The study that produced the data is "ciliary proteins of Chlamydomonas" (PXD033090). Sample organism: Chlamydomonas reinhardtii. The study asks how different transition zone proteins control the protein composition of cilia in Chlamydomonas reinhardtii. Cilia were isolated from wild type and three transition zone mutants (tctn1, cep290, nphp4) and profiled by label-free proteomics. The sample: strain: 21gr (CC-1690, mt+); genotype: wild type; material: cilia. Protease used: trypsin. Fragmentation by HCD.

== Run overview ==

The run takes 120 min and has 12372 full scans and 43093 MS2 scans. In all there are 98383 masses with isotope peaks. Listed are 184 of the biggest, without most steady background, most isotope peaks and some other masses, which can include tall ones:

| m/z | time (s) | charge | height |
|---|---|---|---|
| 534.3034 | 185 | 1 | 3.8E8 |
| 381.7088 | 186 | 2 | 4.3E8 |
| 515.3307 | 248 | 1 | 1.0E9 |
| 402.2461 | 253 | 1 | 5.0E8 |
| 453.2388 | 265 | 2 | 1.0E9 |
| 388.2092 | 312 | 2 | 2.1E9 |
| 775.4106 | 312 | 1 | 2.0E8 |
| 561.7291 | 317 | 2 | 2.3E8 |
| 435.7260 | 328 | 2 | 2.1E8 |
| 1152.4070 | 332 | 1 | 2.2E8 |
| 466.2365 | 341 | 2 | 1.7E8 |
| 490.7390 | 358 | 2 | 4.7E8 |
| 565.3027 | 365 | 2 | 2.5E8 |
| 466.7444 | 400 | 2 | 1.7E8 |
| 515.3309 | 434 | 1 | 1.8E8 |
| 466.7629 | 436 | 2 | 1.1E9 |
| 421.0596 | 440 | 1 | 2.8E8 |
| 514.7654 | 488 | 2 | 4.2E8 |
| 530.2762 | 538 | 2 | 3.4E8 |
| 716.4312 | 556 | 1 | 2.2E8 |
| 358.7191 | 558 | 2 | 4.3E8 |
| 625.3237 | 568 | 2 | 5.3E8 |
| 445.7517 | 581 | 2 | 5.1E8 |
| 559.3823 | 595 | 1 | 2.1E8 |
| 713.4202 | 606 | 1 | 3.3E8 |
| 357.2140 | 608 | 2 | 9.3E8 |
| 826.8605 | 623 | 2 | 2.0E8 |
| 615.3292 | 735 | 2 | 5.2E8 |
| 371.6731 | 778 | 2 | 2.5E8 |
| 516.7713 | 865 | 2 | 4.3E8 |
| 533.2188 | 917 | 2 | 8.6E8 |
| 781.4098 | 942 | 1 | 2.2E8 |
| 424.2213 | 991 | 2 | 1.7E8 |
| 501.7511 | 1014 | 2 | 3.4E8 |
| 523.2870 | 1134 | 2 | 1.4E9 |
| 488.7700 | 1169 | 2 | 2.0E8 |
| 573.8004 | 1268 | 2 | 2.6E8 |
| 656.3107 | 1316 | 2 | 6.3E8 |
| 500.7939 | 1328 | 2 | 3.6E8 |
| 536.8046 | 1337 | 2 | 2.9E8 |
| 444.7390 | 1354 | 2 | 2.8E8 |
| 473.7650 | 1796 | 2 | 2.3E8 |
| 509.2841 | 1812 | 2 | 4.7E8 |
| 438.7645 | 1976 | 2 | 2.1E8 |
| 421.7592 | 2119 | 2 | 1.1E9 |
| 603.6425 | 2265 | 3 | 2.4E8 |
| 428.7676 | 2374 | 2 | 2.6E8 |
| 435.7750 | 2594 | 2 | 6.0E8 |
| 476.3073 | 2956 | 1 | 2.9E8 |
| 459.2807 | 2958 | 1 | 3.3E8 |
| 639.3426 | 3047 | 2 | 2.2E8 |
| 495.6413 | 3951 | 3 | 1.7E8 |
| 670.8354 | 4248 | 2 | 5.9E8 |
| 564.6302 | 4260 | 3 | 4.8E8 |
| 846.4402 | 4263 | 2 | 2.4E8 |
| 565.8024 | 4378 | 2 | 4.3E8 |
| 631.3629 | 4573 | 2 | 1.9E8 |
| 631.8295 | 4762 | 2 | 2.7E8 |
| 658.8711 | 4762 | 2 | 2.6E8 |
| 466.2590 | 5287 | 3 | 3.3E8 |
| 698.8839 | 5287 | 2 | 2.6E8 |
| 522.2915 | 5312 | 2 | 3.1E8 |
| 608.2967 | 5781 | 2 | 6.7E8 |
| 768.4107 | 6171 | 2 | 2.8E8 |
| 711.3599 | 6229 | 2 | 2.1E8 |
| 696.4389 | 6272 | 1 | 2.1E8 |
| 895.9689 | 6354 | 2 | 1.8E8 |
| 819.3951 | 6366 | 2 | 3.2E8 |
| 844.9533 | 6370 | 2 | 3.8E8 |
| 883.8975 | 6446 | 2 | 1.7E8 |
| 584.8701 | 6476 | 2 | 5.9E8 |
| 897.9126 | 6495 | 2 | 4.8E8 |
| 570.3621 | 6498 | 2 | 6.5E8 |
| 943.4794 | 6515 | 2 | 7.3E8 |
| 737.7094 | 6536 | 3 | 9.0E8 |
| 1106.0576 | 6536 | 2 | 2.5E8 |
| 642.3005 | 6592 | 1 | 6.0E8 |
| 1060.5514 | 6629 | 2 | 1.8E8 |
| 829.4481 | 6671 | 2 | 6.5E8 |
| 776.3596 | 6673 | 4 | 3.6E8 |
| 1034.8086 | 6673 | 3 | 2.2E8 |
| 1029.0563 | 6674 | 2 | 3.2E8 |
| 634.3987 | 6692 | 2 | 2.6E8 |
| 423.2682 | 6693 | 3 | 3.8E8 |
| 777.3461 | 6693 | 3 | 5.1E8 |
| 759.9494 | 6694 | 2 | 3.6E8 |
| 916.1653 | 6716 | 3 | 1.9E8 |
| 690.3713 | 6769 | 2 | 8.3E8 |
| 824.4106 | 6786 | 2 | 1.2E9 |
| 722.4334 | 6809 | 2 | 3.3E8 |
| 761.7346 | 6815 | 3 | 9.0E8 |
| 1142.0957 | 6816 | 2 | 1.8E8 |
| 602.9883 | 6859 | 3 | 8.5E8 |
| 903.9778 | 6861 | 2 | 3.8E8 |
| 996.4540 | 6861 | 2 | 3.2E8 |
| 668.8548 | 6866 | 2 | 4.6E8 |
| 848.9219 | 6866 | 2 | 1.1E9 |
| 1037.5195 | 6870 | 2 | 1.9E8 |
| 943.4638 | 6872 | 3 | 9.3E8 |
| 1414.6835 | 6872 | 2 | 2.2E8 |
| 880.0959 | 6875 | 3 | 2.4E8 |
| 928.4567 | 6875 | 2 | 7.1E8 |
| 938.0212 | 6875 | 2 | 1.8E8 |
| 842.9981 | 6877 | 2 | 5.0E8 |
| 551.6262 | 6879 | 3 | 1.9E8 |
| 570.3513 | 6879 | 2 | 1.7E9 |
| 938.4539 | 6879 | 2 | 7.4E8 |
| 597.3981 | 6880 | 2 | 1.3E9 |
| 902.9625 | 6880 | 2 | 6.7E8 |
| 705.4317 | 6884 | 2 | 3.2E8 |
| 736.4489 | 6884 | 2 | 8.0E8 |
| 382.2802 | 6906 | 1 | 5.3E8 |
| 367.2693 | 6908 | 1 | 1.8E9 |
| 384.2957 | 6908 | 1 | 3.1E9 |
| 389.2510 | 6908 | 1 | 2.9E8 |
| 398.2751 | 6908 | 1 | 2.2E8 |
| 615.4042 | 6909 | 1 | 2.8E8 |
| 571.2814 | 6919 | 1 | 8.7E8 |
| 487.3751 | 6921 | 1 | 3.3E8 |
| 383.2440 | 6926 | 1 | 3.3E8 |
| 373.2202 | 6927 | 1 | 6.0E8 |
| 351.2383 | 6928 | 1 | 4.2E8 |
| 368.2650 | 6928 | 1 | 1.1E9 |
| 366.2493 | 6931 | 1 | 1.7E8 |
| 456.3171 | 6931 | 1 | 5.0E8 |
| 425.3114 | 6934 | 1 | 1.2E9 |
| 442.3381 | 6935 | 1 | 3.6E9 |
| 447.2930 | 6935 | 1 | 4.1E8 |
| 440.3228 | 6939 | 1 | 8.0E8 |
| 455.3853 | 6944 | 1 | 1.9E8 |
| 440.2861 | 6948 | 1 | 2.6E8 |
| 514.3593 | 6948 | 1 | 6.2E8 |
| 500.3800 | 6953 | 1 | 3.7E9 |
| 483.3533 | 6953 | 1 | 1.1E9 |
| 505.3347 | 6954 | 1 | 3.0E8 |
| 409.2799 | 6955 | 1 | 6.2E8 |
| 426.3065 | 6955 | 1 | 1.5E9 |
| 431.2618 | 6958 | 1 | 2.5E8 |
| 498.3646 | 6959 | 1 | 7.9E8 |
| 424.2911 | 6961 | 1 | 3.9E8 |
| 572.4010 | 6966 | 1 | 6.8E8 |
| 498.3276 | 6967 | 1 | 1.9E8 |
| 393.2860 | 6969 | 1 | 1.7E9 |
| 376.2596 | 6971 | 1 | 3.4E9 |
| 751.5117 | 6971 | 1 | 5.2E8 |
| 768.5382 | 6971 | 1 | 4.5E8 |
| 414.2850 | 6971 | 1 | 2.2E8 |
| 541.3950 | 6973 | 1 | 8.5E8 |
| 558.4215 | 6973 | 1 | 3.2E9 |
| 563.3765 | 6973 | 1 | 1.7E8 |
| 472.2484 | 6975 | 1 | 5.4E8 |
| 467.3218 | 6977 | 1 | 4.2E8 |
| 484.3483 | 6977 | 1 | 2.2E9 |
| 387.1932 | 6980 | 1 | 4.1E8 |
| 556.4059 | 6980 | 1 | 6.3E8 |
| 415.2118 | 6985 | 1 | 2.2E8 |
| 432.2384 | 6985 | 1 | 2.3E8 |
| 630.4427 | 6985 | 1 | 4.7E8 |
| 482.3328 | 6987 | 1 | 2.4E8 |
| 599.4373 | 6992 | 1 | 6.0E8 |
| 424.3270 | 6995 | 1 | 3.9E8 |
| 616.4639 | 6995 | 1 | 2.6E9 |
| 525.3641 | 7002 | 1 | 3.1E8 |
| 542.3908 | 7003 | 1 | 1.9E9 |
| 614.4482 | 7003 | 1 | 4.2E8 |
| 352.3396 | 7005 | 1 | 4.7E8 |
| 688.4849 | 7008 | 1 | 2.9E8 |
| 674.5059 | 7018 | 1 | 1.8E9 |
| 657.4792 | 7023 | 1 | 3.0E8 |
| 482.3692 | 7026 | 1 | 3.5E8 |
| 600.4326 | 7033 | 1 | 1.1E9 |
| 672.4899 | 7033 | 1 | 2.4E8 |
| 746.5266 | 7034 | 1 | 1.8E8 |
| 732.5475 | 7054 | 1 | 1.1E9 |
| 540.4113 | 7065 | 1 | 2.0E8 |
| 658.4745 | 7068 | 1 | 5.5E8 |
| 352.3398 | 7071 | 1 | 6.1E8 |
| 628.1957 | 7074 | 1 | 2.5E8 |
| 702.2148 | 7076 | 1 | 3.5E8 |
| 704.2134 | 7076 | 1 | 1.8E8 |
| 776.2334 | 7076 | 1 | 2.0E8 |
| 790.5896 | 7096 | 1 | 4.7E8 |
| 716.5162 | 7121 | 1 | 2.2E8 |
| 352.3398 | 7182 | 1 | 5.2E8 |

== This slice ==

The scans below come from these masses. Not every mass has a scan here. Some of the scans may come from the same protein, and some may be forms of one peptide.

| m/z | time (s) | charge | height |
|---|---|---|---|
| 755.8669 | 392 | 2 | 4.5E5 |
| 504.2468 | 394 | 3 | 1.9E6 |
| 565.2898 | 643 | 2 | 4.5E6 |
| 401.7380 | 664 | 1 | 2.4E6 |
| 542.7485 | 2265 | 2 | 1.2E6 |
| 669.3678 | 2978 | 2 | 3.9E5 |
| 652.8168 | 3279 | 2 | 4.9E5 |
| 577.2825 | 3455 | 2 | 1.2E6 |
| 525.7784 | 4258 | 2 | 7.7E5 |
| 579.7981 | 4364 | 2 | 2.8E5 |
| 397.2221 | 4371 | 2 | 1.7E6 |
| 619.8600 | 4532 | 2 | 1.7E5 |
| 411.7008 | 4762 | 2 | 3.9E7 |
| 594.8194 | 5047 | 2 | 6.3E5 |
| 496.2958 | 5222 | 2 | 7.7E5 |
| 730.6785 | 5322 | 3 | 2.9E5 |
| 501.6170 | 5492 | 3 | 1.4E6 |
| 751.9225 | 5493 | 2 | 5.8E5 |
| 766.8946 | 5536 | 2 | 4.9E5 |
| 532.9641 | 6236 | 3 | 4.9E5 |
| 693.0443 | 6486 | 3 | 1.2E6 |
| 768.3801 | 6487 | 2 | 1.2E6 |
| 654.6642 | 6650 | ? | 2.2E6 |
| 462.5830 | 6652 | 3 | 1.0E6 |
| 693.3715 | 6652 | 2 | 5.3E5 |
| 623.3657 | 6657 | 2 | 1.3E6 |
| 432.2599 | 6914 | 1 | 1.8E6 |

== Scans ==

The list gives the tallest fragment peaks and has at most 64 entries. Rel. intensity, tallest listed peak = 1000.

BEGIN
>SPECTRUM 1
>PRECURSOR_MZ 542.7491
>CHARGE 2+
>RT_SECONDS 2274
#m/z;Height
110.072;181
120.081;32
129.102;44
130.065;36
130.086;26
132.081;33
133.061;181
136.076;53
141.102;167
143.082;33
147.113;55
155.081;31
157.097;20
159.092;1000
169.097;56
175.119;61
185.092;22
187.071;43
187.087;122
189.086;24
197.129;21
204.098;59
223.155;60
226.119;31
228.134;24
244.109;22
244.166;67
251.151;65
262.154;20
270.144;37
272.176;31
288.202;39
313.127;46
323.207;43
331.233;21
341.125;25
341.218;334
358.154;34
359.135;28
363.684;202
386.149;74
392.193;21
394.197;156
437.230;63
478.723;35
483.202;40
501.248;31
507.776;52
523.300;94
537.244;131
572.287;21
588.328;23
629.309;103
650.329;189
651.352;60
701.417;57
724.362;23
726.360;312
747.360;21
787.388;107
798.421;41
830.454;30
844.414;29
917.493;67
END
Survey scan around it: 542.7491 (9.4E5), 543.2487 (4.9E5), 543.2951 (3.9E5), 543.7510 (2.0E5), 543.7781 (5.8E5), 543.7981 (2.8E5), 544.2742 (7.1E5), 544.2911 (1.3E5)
Candidate: DGWPGAC[Carbamidomethyl]PPK
Probability correct: 0.99
Also possible: -
Fragment ions: W immonium (159.092); y3 (341.218); y7 (726.360); y7^2+ (363.684); y6 (629.309); internal PGAC[Carbamidomethyl] (386.149); y2 (244.166); y1 (147.113); y1-H2O (129.102); y3-H2O (323.207); internal PGAC[Carbamidomethyl]P (483.202); y4 (501.248); internal PGA (226.119); internal PG (155.081); b3 (359.135); y1-NH3 (130.086); b3-H2O (341.125); internal GW (244.109); y5 (572.287)

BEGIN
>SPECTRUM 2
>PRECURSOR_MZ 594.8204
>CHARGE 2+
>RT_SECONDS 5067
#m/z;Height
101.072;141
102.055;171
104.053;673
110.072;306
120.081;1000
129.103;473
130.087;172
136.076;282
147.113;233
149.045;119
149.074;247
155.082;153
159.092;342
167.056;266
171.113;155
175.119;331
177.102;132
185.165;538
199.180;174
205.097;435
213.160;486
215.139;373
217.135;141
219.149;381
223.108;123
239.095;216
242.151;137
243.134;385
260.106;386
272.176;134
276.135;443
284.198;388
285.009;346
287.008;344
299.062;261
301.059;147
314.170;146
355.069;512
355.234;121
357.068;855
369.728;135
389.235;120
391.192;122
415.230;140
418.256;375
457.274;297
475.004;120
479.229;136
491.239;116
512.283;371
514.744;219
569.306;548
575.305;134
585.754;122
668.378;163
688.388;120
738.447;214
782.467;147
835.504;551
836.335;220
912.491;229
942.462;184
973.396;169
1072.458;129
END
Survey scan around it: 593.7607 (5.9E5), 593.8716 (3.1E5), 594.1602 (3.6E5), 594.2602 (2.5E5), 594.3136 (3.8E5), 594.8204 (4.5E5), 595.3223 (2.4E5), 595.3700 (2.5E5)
Candidate: FGAMLVGPPGGGK with an M+1 precursor
Probability correct: 0.99
Also possible: -
Fragment ions: F immonium (120.081); M immonium (104.053); y7 (569.306); y1-H2O (129.103); b3 (276.135); b2 (205.097); internal GAM (260.106); y6 (512.283); y1 (147.113); y10 (912.491); y1-NH3 (130.087); y8 (668.378); y5 (415.230); a2 (177.102)

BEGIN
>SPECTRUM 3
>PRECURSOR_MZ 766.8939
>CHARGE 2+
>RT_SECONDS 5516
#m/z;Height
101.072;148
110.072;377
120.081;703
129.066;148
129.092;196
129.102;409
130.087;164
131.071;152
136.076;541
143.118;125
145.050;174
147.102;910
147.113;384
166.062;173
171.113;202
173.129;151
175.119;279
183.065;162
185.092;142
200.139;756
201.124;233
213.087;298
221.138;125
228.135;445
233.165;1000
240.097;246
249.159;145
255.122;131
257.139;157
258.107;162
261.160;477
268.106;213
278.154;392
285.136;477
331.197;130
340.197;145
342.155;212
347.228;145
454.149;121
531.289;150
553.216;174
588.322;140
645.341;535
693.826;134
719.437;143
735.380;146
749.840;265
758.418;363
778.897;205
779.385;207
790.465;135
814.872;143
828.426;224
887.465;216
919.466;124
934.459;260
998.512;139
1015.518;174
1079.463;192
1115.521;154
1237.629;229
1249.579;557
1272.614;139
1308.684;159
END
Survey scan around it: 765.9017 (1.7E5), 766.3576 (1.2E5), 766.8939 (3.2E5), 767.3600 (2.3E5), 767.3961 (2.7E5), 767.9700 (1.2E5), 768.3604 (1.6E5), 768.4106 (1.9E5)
Candidate: FLEQQELGGPGVMK
Probability correct: 0.99
Also possible: -
Fragment ions: a2 (233.165); F immonium (120.081); y7 (645.341); b2 (261.160); internal LGG (228.135); y1-H2O (129.102); y2 (278.154); y1 (147.113); y8 (758.418); b12-H2O (1237.629); y9 (887.465); y10 (1015.518); y1-NH3 (130.087); y5 (531.289); Q immonium (101.072); y6 (588.322); y10-NH3 (998.512); y12 (1272.614)

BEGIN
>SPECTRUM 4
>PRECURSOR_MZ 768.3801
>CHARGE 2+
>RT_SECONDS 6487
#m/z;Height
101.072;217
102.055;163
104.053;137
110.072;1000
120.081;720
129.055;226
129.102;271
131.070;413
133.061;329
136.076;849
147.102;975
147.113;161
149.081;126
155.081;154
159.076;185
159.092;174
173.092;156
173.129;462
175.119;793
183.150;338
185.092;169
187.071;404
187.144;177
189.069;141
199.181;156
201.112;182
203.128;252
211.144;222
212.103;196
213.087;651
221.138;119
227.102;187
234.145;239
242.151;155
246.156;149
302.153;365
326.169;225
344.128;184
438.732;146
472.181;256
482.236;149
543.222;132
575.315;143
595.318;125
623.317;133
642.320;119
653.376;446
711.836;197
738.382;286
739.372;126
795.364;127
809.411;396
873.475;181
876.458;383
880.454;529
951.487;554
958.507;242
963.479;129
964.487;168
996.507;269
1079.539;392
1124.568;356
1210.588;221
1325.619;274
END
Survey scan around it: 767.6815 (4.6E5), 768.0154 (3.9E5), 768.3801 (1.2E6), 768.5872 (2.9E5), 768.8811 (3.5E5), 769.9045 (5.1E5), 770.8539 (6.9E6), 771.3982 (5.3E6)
Candidate: IPDMQAAAYATLDR
Probability correct: 0.99
Also possible: -
Fragment ions: Y immonium (136.076); y1 (175.119); y9 (951.487); y8 (880.454); y7 (809.411); y10 (1079.539); a2 (183.150); y6 (738.382); y12 (1325.619); b3 (326.169); b2 (211.144); y11 (1210.588); Q immonium (101.072); y13^2+ (711.836); internal PDM (344.128); y5 (575.315); M immonium (104.053); internal PDMQA (543.222)

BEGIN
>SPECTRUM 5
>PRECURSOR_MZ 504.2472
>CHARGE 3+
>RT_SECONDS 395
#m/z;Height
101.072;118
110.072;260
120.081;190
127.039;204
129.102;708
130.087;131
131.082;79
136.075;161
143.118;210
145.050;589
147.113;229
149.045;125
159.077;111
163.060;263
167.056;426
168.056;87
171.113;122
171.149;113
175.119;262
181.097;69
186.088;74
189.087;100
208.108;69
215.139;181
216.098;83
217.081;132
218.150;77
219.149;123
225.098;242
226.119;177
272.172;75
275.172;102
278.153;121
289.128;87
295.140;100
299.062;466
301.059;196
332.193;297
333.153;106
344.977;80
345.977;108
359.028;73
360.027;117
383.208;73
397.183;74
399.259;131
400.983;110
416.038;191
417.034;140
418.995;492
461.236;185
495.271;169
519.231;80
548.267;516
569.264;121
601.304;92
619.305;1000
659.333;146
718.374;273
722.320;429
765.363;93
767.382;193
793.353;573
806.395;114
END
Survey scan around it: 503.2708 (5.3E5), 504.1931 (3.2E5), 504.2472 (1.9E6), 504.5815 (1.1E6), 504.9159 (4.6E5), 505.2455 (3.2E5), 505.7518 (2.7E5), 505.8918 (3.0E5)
Candidate: SHPGASAGGAVASEGGAK
Probability correct: 0.99
Also possible: -
Fragment ions: y7 (619.305); y1-H2O (129.102); b10 (793.353); y6 (548.267); b9 (722.320); y4 (332.193); y8 (718.374); H immonium (110.072); b2 (225.098); y1 (147.113); y5 (461.236); internal PGA (226.119); y1-NH3 (130.087); b8^2+ (333.153); y3 (275.172); a10 (765.363); internal GAS (216.098); b6-H2O (519.231); y2 (218.150); internal AGG (186.088); b10^2+ (397.183)

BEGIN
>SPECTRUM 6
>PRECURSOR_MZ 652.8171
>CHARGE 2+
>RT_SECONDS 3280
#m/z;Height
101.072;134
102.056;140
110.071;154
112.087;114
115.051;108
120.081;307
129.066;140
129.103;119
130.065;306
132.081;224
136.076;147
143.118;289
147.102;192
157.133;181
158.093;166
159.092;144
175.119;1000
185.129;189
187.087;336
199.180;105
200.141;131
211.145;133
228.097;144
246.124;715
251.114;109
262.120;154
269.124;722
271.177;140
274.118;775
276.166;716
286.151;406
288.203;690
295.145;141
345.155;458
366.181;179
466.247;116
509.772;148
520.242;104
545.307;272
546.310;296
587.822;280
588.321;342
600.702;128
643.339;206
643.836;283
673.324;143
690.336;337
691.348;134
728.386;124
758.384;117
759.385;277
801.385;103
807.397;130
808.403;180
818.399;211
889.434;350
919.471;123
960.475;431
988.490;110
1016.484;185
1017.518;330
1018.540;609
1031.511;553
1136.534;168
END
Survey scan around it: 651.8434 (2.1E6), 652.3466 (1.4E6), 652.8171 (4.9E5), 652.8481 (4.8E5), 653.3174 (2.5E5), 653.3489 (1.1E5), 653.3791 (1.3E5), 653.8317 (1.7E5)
Candidate: SWAAAQGLEDTR
Probability correct: 0.99
Also possible: -
Fragment ions: y1 (175.119); b2 (274.118); y2 (276.166); a2 (246.124); y10 (1031.511); b3 (345.155); y9 (960.475); y8 (889.434); y6 (690.336); y7 (818.399); y1-NH3 (158.093); W immonium (159.092); E immonium (102.056); Q immonium (101.072); R-NH3 immonium (112.087)

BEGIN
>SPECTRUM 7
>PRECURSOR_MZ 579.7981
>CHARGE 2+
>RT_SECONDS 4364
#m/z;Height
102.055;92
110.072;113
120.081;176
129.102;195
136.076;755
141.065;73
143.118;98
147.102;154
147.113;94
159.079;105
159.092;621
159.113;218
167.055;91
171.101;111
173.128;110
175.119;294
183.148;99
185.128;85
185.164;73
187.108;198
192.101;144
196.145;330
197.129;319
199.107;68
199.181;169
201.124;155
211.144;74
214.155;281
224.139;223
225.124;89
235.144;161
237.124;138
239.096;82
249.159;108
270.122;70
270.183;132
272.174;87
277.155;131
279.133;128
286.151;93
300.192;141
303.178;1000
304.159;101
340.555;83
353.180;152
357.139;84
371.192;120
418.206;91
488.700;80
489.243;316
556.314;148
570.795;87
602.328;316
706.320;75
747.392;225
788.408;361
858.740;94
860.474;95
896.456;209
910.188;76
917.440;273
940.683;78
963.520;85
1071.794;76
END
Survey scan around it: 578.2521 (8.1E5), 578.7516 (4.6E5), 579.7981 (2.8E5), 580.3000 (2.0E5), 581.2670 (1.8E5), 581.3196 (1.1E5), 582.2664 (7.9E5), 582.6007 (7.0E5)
Candidate: QLEWLADQR
Probability correct: 0.99
Also possible: -
Fragment ions: y2 (303.178); W immonium (159.092); y6 (788.408); y5 (602.328); y4 (489.243); y1 (175.119); a2 (214.155); y7 (917.440); b2-H2O (224.139); b3-H2O (353.180); b3 (371.192); y2-NH3 (286.151); E immonium (102.055); y3 (418.206); b2-NH3 (225.124); parent-H2O^2+ (570.795)

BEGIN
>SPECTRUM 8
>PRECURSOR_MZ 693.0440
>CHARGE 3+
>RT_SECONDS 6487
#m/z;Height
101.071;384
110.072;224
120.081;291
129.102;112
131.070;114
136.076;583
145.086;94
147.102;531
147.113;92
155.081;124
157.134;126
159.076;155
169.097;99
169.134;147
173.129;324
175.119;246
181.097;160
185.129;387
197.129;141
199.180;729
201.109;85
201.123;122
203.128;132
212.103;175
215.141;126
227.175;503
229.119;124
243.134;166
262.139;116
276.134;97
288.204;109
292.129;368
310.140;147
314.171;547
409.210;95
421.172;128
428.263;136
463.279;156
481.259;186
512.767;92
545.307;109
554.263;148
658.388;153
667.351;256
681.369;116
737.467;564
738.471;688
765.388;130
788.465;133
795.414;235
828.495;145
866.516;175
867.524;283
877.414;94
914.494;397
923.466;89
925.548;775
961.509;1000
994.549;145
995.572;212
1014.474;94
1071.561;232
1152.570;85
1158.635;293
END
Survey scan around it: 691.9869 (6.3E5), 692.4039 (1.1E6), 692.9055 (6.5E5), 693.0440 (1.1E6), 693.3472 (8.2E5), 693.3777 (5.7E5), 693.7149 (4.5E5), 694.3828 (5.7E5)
Candidate: DRPNALQAGTQPGLLEQLR
Probability correct: 0.99
Also possible: -
Fragment ions: y8 (925.548); Q immonium (101.071); b6 (667.351); y1 (175.119); b7 (795.414); y8^2+ (463.279); y5 (658.388); b5 (554.263); y7 (828.495); y2 (288.204); y4 (545.307); b10^2+ (512.767); b9 (923.466); b11 (1152.570)

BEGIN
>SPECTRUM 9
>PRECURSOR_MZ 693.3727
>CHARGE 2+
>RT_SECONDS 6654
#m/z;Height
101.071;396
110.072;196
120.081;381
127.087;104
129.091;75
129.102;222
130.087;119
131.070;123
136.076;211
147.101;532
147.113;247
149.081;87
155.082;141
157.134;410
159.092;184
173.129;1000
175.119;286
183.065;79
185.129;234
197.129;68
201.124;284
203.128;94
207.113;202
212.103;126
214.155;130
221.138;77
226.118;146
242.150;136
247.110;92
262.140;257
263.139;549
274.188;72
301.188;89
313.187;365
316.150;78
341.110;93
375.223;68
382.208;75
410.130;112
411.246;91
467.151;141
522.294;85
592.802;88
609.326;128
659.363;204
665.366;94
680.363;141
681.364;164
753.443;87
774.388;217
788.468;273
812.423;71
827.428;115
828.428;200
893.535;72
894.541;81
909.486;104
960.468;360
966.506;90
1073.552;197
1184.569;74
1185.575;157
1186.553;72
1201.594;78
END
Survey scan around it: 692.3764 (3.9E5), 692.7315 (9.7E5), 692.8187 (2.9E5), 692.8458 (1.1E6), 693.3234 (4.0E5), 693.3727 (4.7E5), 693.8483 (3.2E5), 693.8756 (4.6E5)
Candidate: AIQLWDTFHVR
Probability correct: 0.99
Also possible: -
Fragment ions: a2 (157.134); Q immonium (101.071); F immonium (120.081); b3 (313.187); y7 (960.468); y1 (175.119); b2 (185.129); y6 (774.388); y5 (659.363); b7 (828.428); y8 (1073.552); H immonium (110.072); W immonium (159.092); y3 (411.246); y9-NH3^2+ (592.802); y2 (274.188)

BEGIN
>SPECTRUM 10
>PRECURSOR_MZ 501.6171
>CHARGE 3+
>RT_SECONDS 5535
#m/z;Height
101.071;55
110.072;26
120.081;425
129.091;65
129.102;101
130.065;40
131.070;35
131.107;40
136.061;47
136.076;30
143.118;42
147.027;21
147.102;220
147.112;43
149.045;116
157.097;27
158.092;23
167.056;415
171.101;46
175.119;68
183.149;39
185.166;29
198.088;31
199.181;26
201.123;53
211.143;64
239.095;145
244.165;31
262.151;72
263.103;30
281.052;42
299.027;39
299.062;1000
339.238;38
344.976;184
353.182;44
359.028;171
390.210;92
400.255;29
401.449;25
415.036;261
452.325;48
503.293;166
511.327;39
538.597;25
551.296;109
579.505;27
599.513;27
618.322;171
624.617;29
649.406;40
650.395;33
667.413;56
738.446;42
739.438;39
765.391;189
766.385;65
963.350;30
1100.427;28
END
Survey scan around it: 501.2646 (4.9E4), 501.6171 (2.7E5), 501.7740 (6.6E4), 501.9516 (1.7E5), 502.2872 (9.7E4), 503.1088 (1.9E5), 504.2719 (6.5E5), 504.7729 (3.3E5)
Candidate: KPLLQSAFDLQSR
Probability correct: 0.99
Also possible: -
Fragment ions: F immonium (120.081); y6 (765.391); y5 (618.322); y4 (503.293); y3 (390.210); y2 (262.151); y1 (175.119); b6 (667.413); Q immonium (101.071); b4 (452.325); b7 (738.446); b6-H2O (649.406); b3 (339.238); b6-NH3 (650.395); y1-NH3 (158.092)

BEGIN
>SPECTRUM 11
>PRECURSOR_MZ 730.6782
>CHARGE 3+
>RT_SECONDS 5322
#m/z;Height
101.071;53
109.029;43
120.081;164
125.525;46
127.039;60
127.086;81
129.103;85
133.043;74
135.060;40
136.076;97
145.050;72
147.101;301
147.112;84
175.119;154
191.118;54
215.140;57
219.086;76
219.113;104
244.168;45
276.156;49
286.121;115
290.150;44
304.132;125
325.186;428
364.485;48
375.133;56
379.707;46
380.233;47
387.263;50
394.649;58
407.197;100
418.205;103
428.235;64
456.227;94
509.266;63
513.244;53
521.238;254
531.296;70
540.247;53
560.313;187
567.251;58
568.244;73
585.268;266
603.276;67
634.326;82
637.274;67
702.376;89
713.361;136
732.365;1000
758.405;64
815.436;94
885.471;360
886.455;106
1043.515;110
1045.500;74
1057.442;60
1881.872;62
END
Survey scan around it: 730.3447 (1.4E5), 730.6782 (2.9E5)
Candidate: FAASPGGMGGGAGGAGGGGGGGLLNER with an M+1 precursor
Probability correct: 0.90
Also possible: -
Fragment ions: F immonium (120.081); y1 (175.119); y12 (1043.515); b2 (219.113); y3 (418.205); y8 (815.436); b5-H2O (456.227); y4 (531.296); y7 (758.405); y24-H2O (1881.872); b14-H2O (1057.442); a2 (191.118); b6-H2O (513.244); y7^2+ (379.707); b3 (290.150)

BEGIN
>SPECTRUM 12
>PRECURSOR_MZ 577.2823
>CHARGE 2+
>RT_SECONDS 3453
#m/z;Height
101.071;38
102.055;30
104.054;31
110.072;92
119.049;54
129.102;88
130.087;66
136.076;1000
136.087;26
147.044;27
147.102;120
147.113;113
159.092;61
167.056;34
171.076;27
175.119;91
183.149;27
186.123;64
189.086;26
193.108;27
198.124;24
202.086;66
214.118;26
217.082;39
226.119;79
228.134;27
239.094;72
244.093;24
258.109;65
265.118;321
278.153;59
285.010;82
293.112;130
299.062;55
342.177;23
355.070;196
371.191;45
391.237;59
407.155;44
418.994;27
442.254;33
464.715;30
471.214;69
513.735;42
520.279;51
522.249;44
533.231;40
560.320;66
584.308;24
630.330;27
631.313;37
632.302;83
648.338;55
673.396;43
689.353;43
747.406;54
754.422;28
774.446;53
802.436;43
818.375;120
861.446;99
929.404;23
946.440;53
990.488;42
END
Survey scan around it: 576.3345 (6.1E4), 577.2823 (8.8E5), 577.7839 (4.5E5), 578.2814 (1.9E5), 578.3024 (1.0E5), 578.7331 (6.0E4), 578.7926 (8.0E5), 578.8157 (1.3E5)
Candidate: YENVQELMK
Probability correct: 0.99
Also possible: -
Fragment ions: Y immonium (136.076); a2 (265.118); b2 (293.112); y1 (147.113); y7 (861.446); y1-H2O (129.102); y1-NH3 (130.087); internal QE (258.109); internal NV-CO (186.123); y2 (278.153); y3 (391.237); y5 (648.338); y6 (747.406); y4 (520.279); internal QEL (371.191); b3 (407.155); y8 (990.488); Q immonium (101.071); y5-NH3 (631.313); M immonium (104.054); E immonium (102.055); internal VQ (228.134); y5-H2O (630.330); internal NV (214.118); internal EN (244.093); internal NVQ (342.177)

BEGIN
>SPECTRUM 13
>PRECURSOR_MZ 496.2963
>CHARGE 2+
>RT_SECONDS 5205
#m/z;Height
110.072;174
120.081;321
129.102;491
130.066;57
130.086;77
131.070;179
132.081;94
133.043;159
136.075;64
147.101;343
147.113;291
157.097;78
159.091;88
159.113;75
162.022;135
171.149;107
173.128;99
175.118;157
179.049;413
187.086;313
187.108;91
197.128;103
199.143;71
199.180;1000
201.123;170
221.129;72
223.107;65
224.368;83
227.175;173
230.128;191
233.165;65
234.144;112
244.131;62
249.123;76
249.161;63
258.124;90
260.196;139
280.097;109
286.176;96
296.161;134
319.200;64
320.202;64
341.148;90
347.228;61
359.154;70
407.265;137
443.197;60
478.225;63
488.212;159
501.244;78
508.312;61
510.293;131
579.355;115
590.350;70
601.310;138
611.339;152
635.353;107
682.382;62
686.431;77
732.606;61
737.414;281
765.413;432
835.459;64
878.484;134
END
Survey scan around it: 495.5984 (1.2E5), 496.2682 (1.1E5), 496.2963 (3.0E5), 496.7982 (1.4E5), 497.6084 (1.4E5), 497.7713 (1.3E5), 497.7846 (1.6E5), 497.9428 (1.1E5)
Candidate: LLGEATFIK
Probability correct: 0.99
Also possible: -
Fragment ions: a2 (199.180); y1-H2O (129.102); y7 (765.413); F immonium (120.081); y1 (147.113); b2 (227.175); y2 (260.196); y3 (407.265); y5 (579.355); y1-NH3 (130.086); internal GEAT (359.154); y4 (508.312)

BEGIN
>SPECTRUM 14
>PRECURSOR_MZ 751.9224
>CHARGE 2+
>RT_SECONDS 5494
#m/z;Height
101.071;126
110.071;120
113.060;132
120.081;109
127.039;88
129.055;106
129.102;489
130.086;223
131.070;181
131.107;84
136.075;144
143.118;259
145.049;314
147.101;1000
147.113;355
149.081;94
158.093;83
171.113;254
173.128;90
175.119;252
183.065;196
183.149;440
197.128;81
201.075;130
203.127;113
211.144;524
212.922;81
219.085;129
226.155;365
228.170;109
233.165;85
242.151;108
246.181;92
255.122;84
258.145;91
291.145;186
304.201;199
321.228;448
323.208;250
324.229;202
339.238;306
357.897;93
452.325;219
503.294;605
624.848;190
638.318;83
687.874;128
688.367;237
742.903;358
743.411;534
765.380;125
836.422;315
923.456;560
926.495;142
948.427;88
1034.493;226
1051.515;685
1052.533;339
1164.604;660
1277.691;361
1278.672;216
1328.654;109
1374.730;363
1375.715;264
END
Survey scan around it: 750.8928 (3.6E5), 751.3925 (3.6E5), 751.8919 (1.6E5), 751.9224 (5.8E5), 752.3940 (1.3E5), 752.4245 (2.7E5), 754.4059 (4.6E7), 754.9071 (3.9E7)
The same neutral mass as scan 10, in a different charge state. Shared peaks include scan 10's b3, b4, y1, y4 and y6.
Candidate: KPLLQSAFDLQSR
Probability correct: 0.99
Also possible: -
Fragment ions: y9 (1051.515); y10 (1164.604); y4 (503.294); y8 (923.456); parent-NH3^2+ (743.411); internal PL (211.144); b3-H2O (321.228); internal PL-CO (183.149); b2 (226.155); y12 (1374.730); y11 (1277.691); parent-H2O^2+ (742.903); y7 (836.422); b3 (339.238); y1 (175.119); y9-NH3 (1034.493); b4 (452.325); internal PLL (324.229); y12^2+ (687.874); Q immonium (101.071); y6 (765.380); F immonium (120.081); internal LQ (242.151); y1-NH3 (158.093)

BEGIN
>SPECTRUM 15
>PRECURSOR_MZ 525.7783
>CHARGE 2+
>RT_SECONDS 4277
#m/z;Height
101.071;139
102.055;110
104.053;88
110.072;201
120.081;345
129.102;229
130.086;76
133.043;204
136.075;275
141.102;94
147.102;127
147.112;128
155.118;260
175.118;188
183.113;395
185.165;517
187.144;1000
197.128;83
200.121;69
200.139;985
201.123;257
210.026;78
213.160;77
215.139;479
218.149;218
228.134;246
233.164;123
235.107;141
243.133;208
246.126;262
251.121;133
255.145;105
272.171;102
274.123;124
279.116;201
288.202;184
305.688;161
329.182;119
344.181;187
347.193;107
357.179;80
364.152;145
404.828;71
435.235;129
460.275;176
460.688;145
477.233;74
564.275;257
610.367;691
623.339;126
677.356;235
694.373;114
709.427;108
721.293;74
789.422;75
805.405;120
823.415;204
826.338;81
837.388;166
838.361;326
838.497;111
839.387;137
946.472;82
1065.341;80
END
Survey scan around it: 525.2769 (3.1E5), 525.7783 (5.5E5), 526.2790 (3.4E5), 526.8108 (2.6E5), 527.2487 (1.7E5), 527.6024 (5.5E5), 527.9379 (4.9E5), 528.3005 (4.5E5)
Candidate: NLEAYLEAK
Probability correct: 0.99
Also possible: -
Fragment ions: a2 (200.139); Y immonium (136.075); y2-NH3 (201.123); b2 (228.134); y6-NH3 (677.356); y1-H2O (129.102); y2 (218.149); y7 (823.415); y4 (460.275); internal EAY (364.152); y1 (147.112); y5 (623.339); y7-H2O (805.405); a3 (329.182); y6 (694.373); E immonium (102.055); y3 (347.193); b3 (357.179); y1-NH3 (130.086); internal LEAY (477.233)

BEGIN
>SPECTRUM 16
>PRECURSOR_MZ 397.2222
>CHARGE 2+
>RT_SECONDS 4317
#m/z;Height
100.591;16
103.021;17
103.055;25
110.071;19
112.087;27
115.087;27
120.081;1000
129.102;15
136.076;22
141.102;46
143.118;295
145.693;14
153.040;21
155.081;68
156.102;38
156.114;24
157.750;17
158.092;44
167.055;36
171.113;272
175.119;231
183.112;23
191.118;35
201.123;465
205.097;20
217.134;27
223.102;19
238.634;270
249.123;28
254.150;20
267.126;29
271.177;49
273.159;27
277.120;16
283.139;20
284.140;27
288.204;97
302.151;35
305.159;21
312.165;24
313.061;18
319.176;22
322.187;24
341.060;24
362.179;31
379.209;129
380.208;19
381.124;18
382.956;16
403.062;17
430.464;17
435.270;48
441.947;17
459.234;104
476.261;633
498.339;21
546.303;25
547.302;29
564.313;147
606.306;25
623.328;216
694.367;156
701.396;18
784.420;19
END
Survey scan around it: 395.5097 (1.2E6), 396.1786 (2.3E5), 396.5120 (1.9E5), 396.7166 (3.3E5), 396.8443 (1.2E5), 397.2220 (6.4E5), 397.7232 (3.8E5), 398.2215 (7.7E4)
Candidate: VAFPGFR
Probability correct: 0.99
Also possible: -
Fragment ions: F immonium (120.081); y4 (476.261); a2 (143.118); b2 (171.113); y4^2+ (238.634); y1 (175.119); y5 (623.328); y6 (694.367); y3 (379.209); y4-NH3 (459.234); internal PG (155.081); y1-NH3 (158.092); internal FPG (302.151); y3-NH3 (362.179); R-NH3 immonium (112.087); y5-NH3 (606.306); y5^2+ (312.165); y2 (322.187); y2-NH3 (305.159); internal GF (205.097)

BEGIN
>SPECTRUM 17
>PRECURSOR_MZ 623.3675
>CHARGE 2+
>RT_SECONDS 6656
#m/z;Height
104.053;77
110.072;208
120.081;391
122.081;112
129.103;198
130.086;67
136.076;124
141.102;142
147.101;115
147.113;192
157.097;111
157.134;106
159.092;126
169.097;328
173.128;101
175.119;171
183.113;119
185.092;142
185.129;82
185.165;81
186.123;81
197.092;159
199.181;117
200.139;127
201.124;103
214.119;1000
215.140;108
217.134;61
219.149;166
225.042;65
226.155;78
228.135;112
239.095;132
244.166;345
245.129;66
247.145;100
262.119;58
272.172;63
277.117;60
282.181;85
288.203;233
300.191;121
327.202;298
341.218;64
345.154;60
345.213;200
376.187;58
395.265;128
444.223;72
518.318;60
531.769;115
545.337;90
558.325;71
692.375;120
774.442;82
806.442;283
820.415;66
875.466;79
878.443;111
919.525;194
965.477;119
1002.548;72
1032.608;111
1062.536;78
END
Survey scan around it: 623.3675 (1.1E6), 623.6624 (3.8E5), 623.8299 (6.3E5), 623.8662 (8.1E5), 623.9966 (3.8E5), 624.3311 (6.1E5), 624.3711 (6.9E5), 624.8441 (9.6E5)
Candidate: VNLINFTVTPK
Probability correct: 0.99
Also possible: -
Fragment ions: b2 (214.119); F immonium (120.081); y2 (244.166); b3 (327.202); y7 (806.442); y3 (345.213); y1-H2O (129.103); y8 (919.525); y1 (147.113); b2-NH3 (197.092); y9 (1032.608); a2 (186.123); y2-H2O (226.155); y1-NH3 (130.086); internal NLI (341.218)

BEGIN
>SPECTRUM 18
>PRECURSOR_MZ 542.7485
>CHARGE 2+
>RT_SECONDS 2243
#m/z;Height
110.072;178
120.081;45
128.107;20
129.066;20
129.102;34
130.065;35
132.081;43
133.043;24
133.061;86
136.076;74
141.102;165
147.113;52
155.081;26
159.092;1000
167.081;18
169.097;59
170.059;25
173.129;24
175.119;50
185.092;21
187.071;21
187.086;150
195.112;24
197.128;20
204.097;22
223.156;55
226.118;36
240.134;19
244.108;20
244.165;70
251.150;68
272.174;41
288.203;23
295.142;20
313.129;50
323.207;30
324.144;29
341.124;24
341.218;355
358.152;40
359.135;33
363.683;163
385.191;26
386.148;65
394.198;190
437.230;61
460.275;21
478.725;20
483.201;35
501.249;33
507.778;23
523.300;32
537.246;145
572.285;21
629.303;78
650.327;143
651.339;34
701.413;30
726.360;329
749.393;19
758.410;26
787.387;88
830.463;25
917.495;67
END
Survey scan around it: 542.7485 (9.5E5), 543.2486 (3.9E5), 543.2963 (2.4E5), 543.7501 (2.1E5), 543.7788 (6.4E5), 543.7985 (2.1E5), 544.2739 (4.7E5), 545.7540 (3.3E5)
Same precursor as scan 1. Shared peaks include that scan's y1, y2, y3, y4, y5, y6, y7 and y7^2+.
Candidate: DGWPGAC[Carbamidomethyl]PPK
Probability correct: 0.99
Also possible: -
Fragment ions: W immonium (159.092); y3 (341.218); y7 (726.360); y7^2+ (363.683); y6 (629.303); y2 (244.165); internal PGAC[Carbamidomethyl] (386.148); y1 (147.113); internal PGA (226.118); internal PGAC[Carbamidomethyl]P (483.201); y1-H2O (129.102); b3 (359.135); y4 (501.249); y3-H2O (323.207); internal PG (155.081); b3-H2O (341.124); C(cam) immonium (133.043); internal PP (195.112); y5 (572.285); internal GA (129.066); internal GW (244.108)

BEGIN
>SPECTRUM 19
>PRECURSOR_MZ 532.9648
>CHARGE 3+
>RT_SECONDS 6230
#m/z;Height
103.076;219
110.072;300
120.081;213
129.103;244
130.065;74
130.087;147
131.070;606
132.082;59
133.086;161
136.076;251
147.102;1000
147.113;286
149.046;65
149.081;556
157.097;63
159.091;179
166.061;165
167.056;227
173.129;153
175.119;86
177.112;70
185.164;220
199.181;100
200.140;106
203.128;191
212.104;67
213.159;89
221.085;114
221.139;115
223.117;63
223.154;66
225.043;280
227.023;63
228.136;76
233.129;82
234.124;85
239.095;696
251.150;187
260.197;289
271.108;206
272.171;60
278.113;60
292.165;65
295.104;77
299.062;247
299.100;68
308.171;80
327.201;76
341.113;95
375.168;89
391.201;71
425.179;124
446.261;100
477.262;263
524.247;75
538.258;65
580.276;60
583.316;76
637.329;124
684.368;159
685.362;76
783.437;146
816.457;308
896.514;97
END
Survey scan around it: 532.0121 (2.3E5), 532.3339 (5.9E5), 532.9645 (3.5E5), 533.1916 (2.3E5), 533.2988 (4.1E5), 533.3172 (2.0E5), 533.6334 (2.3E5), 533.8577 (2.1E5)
Candidate: NPYNLVIVTHADIK
Probability correct: 0.99
Also possible: -
Fragment ions: H immonium (110.072); y2 (260.197); y1 (147.113); Y immonium (136.076); y1-H2O (129.103); y6 (684.368); y1-NH3 (130.087); y7 (783.437); y4 (446.261); y8 (896.514); b3 (375.168); y5 (583.316); b2 (212.104); y5^2+ (292.165)

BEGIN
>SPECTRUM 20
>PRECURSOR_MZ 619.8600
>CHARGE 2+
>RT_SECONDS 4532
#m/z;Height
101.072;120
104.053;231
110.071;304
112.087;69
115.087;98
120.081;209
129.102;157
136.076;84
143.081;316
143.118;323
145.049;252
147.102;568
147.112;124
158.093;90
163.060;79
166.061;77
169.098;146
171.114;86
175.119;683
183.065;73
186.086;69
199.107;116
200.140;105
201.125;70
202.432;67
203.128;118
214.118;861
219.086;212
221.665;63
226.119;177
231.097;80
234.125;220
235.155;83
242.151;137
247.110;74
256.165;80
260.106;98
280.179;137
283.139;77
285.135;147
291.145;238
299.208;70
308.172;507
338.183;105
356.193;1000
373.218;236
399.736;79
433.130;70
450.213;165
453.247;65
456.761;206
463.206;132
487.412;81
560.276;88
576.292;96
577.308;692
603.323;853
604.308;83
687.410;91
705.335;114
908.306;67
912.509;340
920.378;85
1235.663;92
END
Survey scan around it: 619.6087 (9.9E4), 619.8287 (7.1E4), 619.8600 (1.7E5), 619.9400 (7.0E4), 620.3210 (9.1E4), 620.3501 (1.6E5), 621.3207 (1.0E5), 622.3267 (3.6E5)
Candidate: unassigned

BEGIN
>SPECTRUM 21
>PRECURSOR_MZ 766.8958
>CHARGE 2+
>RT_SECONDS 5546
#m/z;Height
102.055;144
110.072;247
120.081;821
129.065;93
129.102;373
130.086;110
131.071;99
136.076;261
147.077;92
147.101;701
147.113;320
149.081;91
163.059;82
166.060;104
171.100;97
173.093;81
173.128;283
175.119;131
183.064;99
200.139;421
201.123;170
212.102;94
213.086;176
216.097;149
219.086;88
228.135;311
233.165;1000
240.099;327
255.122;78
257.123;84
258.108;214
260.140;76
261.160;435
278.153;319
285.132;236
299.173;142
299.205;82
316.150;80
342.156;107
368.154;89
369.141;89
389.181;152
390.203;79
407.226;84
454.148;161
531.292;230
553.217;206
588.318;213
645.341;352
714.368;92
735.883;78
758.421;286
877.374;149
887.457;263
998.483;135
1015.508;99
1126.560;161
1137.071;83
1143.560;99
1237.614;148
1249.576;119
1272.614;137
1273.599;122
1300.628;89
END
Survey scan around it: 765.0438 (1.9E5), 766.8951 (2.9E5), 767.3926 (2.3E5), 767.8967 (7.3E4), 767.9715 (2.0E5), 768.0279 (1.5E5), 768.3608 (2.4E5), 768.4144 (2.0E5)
Same precursor as scan 3. Recurring here: that scan's y2, y5, y6, y7, y8, y9, y10 and y12.
Candidate: FLEQQELGGPGVMK
Probability correct: 0.99
Also possible: -
Fragment ions: a2 (233.165); F immonium (120.081); b2 (261.160); y1-H2O (129.102); y7 (645.341); internal EQ-H2O (240.099); y1 (147.113); y2 (278.153); internal LGG (228.135); y8 (758.421); y9 (887.457); y5 (531.292); internal EQ (258.108); y6 (588.318); y11-NH3 (1126.560); b12-H2O (1237.614); E immonium (102.055); y12 (1272.614); y10-NH3 (998.483); y1-NH3 (130.086); y10 (1015.508); internal GGP (212.102); internal QQ (257.123); b3 (390.203); y2-H2O (260.140)

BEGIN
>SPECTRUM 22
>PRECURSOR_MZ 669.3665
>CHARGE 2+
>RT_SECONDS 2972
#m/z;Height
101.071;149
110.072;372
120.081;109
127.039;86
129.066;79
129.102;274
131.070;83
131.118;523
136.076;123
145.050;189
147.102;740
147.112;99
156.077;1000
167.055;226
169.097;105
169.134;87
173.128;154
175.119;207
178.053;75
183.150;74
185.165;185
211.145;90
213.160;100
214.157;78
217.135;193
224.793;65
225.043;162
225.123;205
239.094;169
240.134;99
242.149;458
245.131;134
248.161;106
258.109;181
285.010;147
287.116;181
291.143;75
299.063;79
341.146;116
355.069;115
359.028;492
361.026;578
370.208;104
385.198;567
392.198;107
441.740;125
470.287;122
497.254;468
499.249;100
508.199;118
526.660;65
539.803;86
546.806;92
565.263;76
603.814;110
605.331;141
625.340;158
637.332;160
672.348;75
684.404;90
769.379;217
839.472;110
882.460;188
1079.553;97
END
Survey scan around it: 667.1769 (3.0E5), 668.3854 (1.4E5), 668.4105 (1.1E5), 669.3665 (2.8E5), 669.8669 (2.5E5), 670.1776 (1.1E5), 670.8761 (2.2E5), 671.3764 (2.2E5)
Candidate: LQQETLKPLMH
Probability correct: 0.99
Also possible: -
Fragment ions: y1 (156.077); y4 (497.254); b2 (242.149); H immonium (110.072); b2-NH3 (225.123); y2 (287.116); y5 (625.340); Q immonium (101.071); y10-H2O^2+ (603.814); y7 (839.472); b3 (370.208); b4 (499.249); y9-NH3 (1079.553); a2 (214.157)

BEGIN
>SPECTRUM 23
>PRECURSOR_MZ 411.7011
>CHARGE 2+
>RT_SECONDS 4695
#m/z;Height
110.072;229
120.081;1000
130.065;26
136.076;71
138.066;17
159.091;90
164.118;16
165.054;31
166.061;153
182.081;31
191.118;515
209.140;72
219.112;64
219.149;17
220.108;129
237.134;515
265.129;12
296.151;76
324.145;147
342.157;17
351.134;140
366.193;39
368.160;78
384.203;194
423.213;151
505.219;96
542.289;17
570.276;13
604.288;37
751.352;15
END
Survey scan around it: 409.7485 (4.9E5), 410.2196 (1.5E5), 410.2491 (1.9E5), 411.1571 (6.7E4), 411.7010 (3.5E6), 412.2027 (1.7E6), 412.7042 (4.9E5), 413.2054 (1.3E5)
Candidate: unidentified

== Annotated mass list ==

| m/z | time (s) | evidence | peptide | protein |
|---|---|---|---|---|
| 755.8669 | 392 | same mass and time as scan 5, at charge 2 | SHPGASAGGAVASEGGAK | AAA+ ATPase domain-containing protein (A0A2K3DN16) |
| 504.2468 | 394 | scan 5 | SHPGASAGGAVASEGGAK | AAA+ ATPase domain-containing protein (A0A2K3DN16) |
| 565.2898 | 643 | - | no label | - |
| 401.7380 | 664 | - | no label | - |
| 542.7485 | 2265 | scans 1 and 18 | DGWPGAC[Carbamidomethyl]PPK | Uncharacterized protein (A0A2K3CQJ3) |
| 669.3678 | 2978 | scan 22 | LQQETLKPLMH | Uncharacterized protein (A0A2K3CQJ3) |
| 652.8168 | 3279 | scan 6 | SWAAAQGLEDTR | AAA+ ATPase domain-containing protein (A0A2K3DN16) |
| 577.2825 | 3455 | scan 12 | YENVQELMK | Uncharacterized protein (A0A2K3CQJ3) |
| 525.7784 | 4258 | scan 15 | NLEAYLEAK | AAA+ ATPase domain-containing protein (A0A2K3DN16) |
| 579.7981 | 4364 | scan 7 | QLEWLADQR | Uncharacterized protein (A0A2K3CQJ3) |
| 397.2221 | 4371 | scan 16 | VAFPGFR | Uncharacterized protein (A0A2K3CQJ3) |
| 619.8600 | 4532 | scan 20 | no label | - |
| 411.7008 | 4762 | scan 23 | no label | - |
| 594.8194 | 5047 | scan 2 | FGAMLVGPPGGGK with an M+1 precursor | AAA+ ATPase domain-containing protein (A0A2K3DN16) |
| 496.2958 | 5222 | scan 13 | LLGEATFIK | AAA+ ATPase domain-containing protein (A0A2K3DN16) |
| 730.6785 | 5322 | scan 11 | FAASPGGMGGGAGGAGGGGGGGLLNER with an M+1 precursor | AAA+ ATPase domain-containing protein (A0A2K3DN16) |
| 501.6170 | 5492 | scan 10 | KPLLQSAFDLQSR | Uncharacterized protein (A0A2K3CQJ3) |
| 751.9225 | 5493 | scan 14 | KPLLQSAFDLQSR | Uncharacterized protein (A0A2K3CQJ3) |
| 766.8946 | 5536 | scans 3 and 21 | FLEQQELGGPGVMK | AAA+ ATPase domain-containing protein (A0A2K3DN16) |
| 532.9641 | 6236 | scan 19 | NPYNLVIVTHADIK | AAA+ ATPase domain-containing protein (A0A2K3DN16) |
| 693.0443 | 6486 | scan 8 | DRPNALQAGTQPGLLEQLR | AAA+ ATPase domain-containing protein (A0A2K3DN16) |
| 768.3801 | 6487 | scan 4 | IPDMQAAAYATLDR | AAA+ ATPase domain-containing protein (A0A2K3DN16) |
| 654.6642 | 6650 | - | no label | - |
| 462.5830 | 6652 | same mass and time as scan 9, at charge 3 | AIQLWDTFHVR | AAA+ ATPase domain-containing protein (A0A2K3DN16) |
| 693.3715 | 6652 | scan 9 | AIQLWDTFHVR | AAA+ ATPase domain-containing protein (A0A2K3DN16) |
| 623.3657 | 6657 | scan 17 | VNLINFTVTPK | AAA+ ATPase domain-containing protein (A0A2K3DN16) |
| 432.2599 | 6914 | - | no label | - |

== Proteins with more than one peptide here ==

- Scans 1, 7, 10, 12, 14, 16, 18 and 22: 6 peptides of Uncharacterized protein (CHLRE_17g723950v5, A0A2K3CQJ3). These scans cover residues 81-89, 93-105, 261-271, 343-351, 387-393 and 417-426 of its 576 residues.
- Scans 2, 3, 4, 5, 6, 8, 9, 11, 13, 15, 17, 19 and 21: 12 peptides of AAA+ ATPase domain-containing protein (CHLRE_06g265950v5, A0A2K3DN16). These scans cover residues 171-188, 248-261, 1095-1108, 1473-1491, 1503-1511, 2124-2147, 2198-2224, 3182-3193, 3255-3268, 3467-3475 and 3888-3898 of its 5593 residues.